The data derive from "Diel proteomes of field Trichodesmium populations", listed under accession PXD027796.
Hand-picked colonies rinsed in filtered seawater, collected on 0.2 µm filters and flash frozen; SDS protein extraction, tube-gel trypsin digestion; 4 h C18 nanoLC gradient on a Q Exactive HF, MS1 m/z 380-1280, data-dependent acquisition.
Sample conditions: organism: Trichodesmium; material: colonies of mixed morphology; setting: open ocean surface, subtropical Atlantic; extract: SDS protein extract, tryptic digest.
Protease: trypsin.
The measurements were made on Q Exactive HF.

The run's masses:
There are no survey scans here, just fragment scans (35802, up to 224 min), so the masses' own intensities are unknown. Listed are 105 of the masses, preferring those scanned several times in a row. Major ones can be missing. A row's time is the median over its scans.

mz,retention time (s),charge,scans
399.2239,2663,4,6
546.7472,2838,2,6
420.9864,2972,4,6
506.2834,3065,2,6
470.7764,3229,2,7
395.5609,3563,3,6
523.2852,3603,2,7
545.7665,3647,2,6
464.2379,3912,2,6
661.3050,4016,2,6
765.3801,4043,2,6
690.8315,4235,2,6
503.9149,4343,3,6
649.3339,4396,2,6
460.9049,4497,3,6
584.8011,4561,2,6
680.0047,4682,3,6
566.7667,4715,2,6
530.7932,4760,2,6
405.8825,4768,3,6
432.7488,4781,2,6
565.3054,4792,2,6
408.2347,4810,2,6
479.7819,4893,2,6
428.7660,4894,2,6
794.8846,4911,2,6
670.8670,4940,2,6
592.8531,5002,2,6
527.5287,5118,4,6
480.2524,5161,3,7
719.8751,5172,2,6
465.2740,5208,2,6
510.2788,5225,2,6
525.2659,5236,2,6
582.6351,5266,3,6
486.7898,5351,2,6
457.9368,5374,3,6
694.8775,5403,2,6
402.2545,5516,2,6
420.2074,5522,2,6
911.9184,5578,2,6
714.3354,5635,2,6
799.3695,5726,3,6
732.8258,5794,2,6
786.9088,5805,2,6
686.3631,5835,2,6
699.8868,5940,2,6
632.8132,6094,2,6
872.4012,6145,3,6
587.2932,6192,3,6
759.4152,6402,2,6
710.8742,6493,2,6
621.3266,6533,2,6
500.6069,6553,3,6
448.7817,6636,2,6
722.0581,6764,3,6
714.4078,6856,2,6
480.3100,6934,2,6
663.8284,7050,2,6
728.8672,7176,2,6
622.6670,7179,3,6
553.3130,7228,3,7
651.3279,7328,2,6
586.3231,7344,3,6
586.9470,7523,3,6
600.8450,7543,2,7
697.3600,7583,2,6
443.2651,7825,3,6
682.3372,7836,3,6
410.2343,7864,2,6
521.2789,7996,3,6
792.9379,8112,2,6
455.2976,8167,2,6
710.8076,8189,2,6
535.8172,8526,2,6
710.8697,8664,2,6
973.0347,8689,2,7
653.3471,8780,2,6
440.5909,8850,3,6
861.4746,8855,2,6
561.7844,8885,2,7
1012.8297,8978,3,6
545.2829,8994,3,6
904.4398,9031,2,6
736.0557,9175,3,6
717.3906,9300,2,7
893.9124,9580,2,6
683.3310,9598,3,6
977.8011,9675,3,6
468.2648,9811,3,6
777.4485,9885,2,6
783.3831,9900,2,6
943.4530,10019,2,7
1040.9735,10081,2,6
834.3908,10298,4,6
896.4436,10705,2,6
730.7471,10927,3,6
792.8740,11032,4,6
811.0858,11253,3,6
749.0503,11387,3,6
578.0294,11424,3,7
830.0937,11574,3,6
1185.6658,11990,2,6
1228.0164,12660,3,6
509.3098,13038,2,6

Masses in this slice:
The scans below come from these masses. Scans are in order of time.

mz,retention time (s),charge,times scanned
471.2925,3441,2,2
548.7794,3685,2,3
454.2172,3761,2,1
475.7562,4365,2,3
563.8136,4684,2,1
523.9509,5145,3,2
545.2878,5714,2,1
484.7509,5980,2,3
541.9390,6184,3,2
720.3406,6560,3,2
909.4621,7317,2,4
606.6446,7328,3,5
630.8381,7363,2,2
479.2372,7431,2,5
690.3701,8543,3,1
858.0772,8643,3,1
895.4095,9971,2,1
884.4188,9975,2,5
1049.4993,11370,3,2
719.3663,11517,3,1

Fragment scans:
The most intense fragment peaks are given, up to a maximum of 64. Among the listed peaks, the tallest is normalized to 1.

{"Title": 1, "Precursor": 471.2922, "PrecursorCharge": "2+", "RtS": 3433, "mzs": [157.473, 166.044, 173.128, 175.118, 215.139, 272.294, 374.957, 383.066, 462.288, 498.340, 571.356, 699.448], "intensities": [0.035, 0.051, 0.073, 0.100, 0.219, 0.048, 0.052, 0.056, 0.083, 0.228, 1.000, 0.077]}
Plausible peptides:
#1 LTVKEVPR (0.60)
Assignments:
175.12  y1
215.14  b2
571.36  b5
462.29  parent-18^2+

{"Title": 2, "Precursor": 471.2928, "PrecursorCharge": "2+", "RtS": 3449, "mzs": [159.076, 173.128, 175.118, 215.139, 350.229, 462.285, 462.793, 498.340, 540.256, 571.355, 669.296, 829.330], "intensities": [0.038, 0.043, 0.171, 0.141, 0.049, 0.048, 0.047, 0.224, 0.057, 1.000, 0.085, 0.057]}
Plausible peptides:
#1 LTVKEVPR (0.60)
Assignments:
175.12  y1
215.14  b2
571.36  b5
462.29  parent-18^2+

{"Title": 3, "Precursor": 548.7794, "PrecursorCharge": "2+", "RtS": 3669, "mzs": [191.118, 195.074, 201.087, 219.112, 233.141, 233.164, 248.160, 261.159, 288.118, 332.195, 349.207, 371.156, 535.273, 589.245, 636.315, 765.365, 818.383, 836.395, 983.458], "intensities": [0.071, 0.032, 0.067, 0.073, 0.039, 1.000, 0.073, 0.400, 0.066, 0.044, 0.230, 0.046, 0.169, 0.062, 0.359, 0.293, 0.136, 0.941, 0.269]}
Plausible peptides:
#1 LFAETGETTK (0.99)
Assignments:
248.16  y2
349.21  y3
535.27  y5
636.32  y6
765.37  y7
836.40  y8
983.46  y9
261.16  b2
332.20  b3
818.38  y8-18
233.16  a2
191.12  FA-28 internal
201.09  AE internal
219.11  FA internal
288.12  ETG internal

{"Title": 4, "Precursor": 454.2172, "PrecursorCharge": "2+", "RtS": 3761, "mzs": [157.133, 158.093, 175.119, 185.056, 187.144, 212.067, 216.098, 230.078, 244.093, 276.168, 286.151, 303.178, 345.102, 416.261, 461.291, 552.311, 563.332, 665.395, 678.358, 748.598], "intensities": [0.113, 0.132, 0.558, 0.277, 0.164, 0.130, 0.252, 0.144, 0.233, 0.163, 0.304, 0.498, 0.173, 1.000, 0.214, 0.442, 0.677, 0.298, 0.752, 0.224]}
Plausible peptides:
#1 DNDFIQR (0.99)
Assignments:
175.12  y1
303.18  y2
416.26  y3
563.33  y4
678.36  y5
230.08  b2
345.10  b3
158.09  y1-17
286.15  y2-17
212.07  b2-18

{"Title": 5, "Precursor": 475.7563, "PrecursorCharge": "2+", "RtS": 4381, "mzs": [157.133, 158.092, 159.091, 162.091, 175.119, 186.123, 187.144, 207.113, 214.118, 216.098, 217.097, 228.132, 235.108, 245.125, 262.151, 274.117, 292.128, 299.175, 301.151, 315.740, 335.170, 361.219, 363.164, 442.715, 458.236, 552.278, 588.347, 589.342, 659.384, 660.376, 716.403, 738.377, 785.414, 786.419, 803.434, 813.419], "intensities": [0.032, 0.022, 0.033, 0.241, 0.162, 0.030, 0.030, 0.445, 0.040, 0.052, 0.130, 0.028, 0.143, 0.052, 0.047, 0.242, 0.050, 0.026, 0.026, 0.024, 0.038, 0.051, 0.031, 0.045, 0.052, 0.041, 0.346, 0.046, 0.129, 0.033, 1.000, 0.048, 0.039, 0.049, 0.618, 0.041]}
Plausible peptides:
#1 FSGAINVSR (0.99)
Assignments:
175.12  y1
262.15  y2
361.22  y3
588.35  y5
659.38  y6
716.40  y7
803.43  y8
235.11  b2
292.13  b3
363.16  b4
158.09  y1-17
245.13  y2-17
217.10  b2-18
274.12  b3-18
458.24  b5-18
207.11  a2
335.17  a4
186.12  NV-28 internal
214.12  NV internal
216.10  SGA internal
228.13  IN internal
301.15  NVS internal

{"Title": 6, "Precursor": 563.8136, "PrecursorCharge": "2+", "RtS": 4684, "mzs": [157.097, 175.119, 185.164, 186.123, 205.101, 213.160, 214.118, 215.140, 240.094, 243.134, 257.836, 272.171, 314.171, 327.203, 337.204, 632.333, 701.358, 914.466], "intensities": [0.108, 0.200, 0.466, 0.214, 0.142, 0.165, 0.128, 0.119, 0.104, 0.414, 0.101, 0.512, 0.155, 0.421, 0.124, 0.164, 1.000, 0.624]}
Plausible peptides:
#1 IVNVGSVGEPR (0.85)
Assignments:
175.12  y1
272.17  y2
701.36  y7
914.47  y9
213.16  b2
327.20  b3
185.16  a2
157.10  VG internal
186.12  VN-28 internal
214.12  VN internal

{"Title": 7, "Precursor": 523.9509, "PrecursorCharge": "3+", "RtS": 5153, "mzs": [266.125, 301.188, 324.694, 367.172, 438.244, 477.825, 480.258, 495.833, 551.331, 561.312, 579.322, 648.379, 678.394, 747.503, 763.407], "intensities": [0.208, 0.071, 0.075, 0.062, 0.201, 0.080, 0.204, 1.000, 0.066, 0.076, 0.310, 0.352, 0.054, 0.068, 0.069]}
Plausible peptides:
#1 HQTIVVEDPIHGPK (0.99)
Assignments:
301.19  y3
438.24  y4
551.33  y5
648.38  y6
324.69  y6^2+
763.41  y7
266.13  b2
367.17  b3
480.26  b4
579.32  b5
678.39  b6
561.31  b5-18

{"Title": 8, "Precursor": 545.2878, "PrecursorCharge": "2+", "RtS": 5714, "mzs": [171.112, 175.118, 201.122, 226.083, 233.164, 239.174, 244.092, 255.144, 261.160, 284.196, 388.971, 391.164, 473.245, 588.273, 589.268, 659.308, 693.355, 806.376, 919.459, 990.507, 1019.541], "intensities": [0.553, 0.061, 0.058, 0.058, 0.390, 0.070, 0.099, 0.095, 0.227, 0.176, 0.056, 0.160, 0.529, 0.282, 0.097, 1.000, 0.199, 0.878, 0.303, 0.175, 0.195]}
Plausible peptides:
#1 VALFADNSPR (0.99)
Assignments:
175.12  y1
473.25  y4
588.27  y5
659.31  y6
806.38  y7
919.46  y8
171.11  b2
284.20  b3
255.14  y2-17
233.16  LF-28 internal
261.16  LF internal

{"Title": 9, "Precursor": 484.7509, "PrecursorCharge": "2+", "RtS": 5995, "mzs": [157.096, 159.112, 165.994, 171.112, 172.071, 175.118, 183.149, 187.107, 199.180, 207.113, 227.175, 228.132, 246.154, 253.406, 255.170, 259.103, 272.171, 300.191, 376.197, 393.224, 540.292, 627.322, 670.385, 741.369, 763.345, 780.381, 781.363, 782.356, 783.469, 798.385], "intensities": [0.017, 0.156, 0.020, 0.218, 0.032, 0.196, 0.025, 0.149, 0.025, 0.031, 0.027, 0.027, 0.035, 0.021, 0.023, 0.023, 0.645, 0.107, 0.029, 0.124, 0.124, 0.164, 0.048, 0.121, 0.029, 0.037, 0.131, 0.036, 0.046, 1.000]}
Plausible peptides:
#1 AVGNSFFAR (0.99)
Assignments:
175.12  y1
246.15  y2
393.22  y3
540.29  y4
627.32  y5
741.37  y6
798.39  y7
171.11  b2
228.13  b3
376.20  y3-17
780.38  y7-18
781.36  y7-17
157.10  VG internal
172.07  GN internal
259.10  GNS internal

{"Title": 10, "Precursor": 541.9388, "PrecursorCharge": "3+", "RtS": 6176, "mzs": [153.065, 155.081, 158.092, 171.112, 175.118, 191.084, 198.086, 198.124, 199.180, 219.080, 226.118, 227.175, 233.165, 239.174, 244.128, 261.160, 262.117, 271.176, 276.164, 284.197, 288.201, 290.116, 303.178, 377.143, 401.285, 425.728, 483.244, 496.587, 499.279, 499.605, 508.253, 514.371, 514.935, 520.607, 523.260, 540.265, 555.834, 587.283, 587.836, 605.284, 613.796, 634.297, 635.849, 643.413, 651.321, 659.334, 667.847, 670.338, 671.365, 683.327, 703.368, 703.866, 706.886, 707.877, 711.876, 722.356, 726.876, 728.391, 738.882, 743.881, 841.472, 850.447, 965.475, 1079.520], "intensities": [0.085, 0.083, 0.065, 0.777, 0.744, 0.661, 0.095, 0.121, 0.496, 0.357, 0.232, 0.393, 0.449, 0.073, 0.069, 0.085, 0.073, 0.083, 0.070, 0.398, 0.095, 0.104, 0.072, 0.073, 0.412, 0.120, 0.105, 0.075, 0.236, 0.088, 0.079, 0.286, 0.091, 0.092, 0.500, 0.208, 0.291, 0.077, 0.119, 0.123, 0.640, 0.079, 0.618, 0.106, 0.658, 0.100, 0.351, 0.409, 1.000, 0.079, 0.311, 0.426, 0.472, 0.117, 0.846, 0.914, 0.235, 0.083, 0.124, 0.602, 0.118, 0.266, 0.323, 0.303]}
Plausible peptides:
#1 M[Oxidation]AAC[Carbamidomethyl]LRDM[Oxidation]EIILR (0.99)
Assignments:
175.12  y1
288.20  y2
401.29  y3
514.37  y4
643.41  y5
587.84  y9^2+
667.85  y10^2+
703.37  y11^2+
738.88  y12^2+
219.08  b2
290.12  b3
158.09  y1-17
271.18  y2-17
841.47  y7-64
555.83  y9-64^2+
635.85  y10-64^2+
659.33  y10-17^2+
671.37  y11-64^2+
706.89  y12-64^2+
155.08  b2-64
226.12  b3-64
191.08  a2
262.12  a3
520.61  parent-64^3+
703.87  y11^2+ isotope
Apparently also in the isolation window: AVILFNDKAQGYQR/3 at m/z 541.63, with b2 171.11, b3 284.20, y2 303.18, y4 523.26, y5 651.32, y6 722.36, y7 850.45, y8 965.48, y9 1079.52

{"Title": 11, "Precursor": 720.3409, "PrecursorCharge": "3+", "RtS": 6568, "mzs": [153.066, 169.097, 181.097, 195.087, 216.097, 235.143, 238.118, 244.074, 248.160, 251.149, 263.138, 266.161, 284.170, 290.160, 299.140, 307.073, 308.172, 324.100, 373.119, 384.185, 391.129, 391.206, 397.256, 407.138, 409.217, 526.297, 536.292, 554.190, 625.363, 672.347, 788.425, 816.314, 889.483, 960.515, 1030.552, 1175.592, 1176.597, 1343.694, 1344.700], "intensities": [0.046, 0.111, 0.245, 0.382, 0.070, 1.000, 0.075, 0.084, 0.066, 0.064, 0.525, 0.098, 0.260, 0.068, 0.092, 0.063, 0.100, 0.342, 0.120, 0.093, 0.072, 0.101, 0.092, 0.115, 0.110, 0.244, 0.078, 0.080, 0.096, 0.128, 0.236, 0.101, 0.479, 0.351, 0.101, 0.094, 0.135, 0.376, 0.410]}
Plausible peptides:
#1 VYYC[Carbamidomethyl]TEPASQATYVELHK (0.99)
Assignments:
284.17  y2
397.26  y3
526.30  y4
625.36  y5
788.43  y6
889.48  y7
960.52  y8
1175.59  y10
1343.69  y12
672.35  y12^2+
263.14  b2
816.31  b6
266.16  y2-18
235.14  a2
169.10  PA internal
216.10  SQ internal
251.15  LH internal
324.10  YC[Carbamidomethyl] internal
373.12  C[Carbamidomethyl]TE-18 internal
384.19  PASQ internal
391.13  C[Carbamidomethyl]TE internal
554.19  YC[Carbamidomethyl]TE internal
1176.60  y10 isotope
1344.70  y12 isotope

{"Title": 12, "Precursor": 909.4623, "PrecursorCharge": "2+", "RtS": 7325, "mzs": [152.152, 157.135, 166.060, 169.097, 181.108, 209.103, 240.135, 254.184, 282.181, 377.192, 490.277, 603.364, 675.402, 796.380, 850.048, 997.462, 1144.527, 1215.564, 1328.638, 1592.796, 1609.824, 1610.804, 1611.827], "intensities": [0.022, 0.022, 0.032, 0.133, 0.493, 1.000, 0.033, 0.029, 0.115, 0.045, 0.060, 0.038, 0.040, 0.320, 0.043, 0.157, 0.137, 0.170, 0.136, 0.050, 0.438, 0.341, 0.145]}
Plausible peptides:
#1 HAPAILAFSNPSTNSYK (0.90)
Assignments:
796.38  y7
997.46  y9
1144.53  y10
1215.56  y11
1328.64  y12
1609.82  y15
209.10  b2
377.19  b4
490.28  b5
603.36  b6
1592.80  y15-17
181.11  a2
169.10  AP internal
240.14  APA internal
282.18  PAI internal

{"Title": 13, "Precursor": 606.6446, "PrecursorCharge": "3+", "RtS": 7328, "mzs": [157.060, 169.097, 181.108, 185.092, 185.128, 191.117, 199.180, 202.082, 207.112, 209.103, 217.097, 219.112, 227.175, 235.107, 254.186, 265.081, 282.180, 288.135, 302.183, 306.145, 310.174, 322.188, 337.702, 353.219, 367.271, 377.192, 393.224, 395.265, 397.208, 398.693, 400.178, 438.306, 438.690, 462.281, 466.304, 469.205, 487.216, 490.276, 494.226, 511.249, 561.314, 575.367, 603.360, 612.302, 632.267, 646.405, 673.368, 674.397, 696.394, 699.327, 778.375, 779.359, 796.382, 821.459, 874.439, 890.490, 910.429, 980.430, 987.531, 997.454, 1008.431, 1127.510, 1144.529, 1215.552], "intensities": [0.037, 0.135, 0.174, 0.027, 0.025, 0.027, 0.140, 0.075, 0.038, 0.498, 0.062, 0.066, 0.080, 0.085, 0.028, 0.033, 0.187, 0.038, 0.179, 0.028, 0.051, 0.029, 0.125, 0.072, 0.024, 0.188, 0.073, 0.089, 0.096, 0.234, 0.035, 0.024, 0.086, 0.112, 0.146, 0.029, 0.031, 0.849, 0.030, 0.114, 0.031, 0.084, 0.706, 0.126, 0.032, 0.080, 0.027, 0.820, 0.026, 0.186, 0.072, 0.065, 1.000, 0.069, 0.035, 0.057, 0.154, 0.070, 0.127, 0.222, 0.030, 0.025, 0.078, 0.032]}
The same neutral mass as scan 12, in a different charge state and at about the same time. Shared peaks include that scan's b2, b4, b5, b6, y7, y9, y10 and y11.
Plausible peptides:
#1 HAPAILAFSNPSTNSYK (0.99)
Assignments:
310.17  y2
397.21  y3
511.25  y4
612.30  y5
699.33  y6
796.38  y7
398.69  y7^2+
910.43  y8
997.45  y9
1144.53  y10
1215.55  y11
209.10  b2
377.19  b4
490.28  b5
603.36  b6
302.18  b6^2+
674.40  b7
337.70  b7^2+
821.46  b8
494.23  y4-17
778.38  y7-18
779.36  y7-17
980.43  y9-17
1127.51  y10-17
890.49  b9-18
181.11  a2
462.28  a5
575.37  a6
646.41  a7
169.10  AP internal
185.09  PS internal
185.13  AI internal
191.12  AF-28 internal
199.18  IL-28 internal
202.08  SN internal
207.11  FS-28 internal
217.10  FS-18 internal
219.11  AF internal
227.18  IL internal
235.11  FS internal
282.18  PAI internal
288.14  AFS-18 internal
306.15  AFS internal
353.22  APAI internal
395.27  PAIL internal
466.30  PAILA internal
487.22  PSTNS internal

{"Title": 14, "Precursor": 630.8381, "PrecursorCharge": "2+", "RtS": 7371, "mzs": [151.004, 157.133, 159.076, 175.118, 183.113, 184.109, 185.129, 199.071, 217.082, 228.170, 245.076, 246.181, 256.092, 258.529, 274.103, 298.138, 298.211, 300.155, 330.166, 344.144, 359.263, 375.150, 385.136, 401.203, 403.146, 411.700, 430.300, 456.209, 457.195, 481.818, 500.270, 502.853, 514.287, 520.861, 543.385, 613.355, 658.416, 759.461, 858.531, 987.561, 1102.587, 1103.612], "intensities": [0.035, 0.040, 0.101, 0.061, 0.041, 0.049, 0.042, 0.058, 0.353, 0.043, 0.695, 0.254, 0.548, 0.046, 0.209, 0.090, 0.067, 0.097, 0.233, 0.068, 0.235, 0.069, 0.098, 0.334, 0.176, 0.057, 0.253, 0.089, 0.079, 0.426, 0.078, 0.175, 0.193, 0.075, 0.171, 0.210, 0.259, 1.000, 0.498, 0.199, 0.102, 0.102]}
Plausible peptides: unassigned

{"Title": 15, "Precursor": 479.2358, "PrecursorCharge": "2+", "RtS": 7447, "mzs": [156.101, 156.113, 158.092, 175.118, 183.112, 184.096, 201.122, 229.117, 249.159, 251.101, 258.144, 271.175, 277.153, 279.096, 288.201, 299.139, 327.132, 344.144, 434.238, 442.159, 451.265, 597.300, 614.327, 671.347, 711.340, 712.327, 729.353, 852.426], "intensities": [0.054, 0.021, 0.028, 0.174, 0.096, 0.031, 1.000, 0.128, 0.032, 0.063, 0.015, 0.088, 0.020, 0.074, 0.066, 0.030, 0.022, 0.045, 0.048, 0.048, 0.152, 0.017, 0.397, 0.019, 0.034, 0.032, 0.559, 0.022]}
Plausible peptides:
#1 DLDYYLR (0.90)
Assignments:
175.12  y1
288.20  y2
451.27  y3
614.33  y4
729.35  y5
229.12  b2
344.14  b3
158.09  y1-17
271.18  y2-17
434.24  y3-17
597.30  y4-17
711.34  y5-18
712.33  y5-17
201.12  a2
249.16  YL-28 internal
251.10  DY-28 internal
277.15  YL internal
279.10  DY internal
299.14  YY-28 internal
327.13  YY internal
442.16  DYY internal

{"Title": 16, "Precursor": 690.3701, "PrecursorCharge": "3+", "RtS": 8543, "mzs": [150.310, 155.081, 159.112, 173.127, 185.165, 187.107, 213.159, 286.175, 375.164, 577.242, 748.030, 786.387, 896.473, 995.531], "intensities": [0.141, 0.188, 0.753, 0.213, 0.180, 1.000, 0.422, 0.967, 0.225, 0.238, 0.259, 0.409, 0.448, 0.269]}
Plausible peptides:
#1 SVVIVPGYGMAVAQAQHSVR (0.90)
Assignments:
896.47  y8
995.53  y9
786.39  y15^2+
187.11  b2
286.18  b3
159.11  a2
155.08  PG internal
185.17  VI-28 internal
213.16  VI internal
375.16  PGYG internal
577.24  PGYGMA internal

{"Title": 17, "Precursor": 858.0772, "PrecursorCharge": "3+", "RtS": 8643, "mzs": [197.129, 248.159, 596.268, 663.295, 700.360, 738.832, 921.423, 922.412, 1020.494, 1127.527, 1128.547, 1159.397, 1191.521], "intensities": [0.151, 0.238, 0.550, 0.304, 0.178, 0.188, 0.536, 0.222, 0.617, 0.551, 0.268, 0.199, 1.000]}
Plausible peptides:
#1 LRAM[Oxidation]FNDGVLTFPAM[Oxidation]NVNDADTK (0.60)
Assignments:
248.16  y2
663.30  y6
1191.52  y11
596.27  y11^2+
921.42  b8
1020.49  b9
1127.53  y11-64

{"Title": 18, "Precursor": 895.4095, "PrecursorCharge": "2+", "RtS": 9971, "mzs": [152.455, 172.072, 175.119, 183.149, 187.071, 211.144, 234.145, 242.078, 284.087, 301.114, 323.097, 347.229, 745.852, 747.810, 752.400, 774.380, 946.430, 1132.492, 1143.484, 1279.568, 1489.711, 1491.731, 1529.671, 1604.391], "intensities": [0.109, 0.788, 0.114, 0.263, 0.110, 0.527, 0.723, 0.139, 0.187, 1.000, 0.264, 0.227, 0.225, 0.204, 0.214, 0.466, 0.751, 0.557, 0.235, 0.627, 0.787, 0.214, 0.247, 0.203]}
Plausible peptides:
#1 DGQPLFWGDGYANLSK + a sodium ion in place of a proton (+21.982 Da) (site open) (0.40)
Assignments:
234.15  y2
347.23  y3
752.40  y7
946.43  y9
1132.49  y10
1279.57  y11
1489.71  y13
301.11  b3
284.09  b3-17
183.15  PL-28 internal
211.14  PL internal

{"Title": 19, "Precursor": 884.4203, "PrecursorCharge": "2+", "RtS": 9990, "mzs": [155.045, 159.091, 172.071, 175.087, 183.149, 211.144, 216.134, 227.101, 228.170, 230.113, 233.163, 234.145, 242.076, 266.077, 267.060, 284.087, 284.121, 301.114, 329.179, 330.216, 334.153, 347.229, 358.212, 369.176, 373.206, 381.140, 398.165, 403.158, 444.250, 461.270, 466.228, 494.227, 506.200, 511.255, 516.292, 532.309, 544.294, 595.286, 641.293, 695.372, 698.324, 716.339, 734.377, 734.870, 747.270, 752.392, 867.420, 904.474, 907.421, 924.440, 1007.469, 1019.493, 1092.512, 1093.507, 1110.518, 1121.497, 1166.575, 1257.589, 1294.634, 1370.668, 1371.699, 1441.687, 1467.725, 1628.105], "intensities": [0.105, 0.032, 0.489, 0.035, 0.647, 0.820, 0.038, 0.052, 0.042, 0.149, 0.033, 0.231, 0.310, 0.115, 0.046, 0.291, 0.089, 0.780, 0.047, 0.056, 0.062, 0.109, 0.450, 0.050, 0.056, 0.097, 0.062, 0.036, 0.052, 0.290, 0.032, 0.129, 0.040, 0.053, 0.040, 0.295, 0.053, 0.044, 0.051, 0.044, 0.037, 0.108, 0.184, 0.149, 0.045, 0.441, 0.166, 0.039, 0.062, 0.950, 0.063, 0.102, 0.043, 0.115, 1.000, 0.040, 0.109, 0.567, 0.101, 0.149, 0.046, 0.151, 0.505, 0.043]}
Plausible peptides:
#1 DGQPLFWGDGYANLSK (0.99)
Assignments:
234.15  y2
347.23  y3
461.27  y4
532.31  y5
695.37  y6
752.39  y7
867.42  y8
924.44  y9
1110.52  y10
1257.59  y11
1370.67  y12
1467.73  y13
301.11  b3
398.17  b4
511.26  b5
216.13  y2-18
444.25  y4-17
907.42  y9-17
1092.51  y10-18
155.05  b2-18
284.09  b3-17
381.14  b4-17
494.23  b5-17
641.29  b6-17
183.15  PL-28 internal
211.14  PL internal
334.15  FW internal
358.21  PLF internal
506.20  FWGD internal
544.29  PLFW internal
716.34  PLFWGD internal
159.09  imm W

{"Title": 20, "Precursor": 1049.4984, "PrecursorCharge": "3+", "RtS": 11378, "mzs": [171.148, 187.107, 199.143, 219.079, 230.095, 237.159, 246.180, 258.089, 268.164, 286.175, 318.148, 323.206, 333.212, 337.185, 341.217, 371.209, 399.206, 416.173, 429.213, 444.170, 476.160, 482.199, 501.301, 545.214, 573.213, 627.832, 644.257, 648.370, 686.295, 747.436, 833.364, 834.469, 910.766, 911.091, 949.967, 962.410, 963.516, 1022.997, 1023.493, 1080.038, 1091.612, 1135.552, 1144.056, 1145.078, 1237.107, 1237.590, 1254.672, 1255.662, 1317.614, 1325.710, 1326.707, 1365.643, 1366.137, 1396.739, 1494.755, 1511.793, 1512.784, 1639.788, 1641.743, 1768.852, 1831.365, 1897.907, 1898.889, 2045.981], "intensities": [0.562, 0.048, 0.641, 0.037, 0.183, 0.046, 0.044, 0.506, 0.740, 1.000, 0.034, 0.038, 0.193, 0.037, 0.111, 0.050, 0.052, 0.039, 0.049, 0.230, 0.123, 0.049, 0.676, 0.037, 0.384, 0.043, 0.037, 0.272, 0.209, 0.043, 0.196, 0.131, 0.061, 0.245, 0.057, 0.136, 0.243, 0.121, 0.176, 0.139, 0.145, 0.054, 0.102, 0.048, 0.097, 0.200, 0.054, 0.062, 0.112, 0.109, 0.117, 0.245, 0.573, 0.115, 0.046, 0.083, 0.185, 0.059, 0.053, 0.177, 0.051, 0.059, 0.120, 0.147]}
Plausible peptides:
#1 VVSMPC[Carbamidomethyl]WELFEEQDAAYKESVFPASVK (0.99)
Assignments:
246.18  y2
333.21  y3
501.30  y5
648.37  y6
747.44  y7
834.47  y8
963.52  y9
1091.61  y10
1254.67  y11
627.83  y11^2+
1325.71  y12
1396.74  y13
1768.85  y16
1897.91  y17
1023.00  y18^2+
1144.06  y20^2+
1237.11  y21^2+
1365.64  y23^2+
199.14  b2
286.18  b3
1494.76  y14-17
1135.55  y20-17^2+
268.16  b3-18
399.21  b4-18
171.15  a2
187.11  VS internal
219.08  SM internal
230.10  PC[Carbamidomethyl]-28 internal
258.09  PC[Carbamidomethyl] internal
318.15  VSM internal
429.21  WEL internal
444.17  PC[Carbamidomethyl]W internal
476.16  C[Carbamidomethyl]WE internal
573.21  PC[Carbamidomethyl]WE internal
686.30  PC[Carbamidomethyl]WEL internal
833.36  PC[Carbamidomethyl]WELF internal
1023.49  y18^2+ isotope
1326.71  y12 isotope
1366.14  y23^2+ isotope

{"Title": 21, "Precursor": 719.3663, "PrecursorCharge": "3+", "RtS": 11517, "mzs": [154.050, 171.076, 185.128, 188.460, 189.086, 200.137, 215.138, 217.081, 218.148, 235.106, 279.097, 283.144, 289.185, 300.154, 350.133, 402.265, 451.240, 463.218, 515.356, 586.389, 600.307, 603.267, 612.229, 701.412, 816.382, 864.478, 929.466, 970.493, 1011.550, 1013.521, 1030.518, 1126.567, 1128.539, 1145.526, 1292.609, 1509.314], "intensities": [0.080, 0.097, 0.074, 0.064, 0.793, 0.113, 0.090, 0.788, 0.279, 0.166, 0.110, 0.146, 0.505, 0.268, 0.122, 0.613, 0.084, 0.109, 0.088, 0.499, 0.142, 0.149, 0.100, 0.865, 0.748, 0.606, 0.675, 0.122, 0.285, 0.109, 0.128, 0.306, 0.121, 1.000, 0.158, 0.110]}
Plausible peptides: no peptide assigned

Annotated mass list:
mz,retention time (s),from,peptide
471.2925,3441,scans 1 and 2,LTVKEVPR (uncertain)
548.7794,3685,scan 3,LFAETGETTK
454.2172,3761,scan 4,DNDFIQR
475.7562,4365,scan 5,FSGAINVSR
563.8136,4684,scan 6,IVNVGSVGEPR
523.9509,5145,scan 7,HQTIVVEDPIHGPK
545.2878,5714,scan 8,VALFADNSPR
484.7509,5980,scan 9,AVGNSFFAR
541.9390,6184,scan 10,M[Oxidation]AAC[Carbamidomethyl]LRDM[Oxidation]EIILR
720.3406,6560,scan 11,VYYC[Carbamidomethyl]TEPASQATYVELHK
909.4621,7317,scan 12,HAPAILAFSNPSTNSYK
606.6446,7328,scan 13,HAPAILAFSNPSTNSYK
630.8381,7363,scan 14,unknown
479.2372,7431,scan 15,DLDYYLR
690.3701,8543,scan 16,SVVIVPGYGMAVAQAQHSVR
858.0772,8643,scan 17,LRAM[Oxidation]FNDGVLTFPAM[Oxidation]NVNDADTK (uncertain)
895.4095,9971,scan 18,DGQPLFWGDGYANLSK with a sodium ion in place of a proton (+21.982 Da); the site is not settled (only a guess)
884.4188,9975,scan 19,DGQPLFWGDGYANLSK
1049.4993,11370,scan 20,VVSMPC[Carbamidomethyl]WELFEEQDAAYKESVFPASVK
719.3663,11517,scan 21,unknown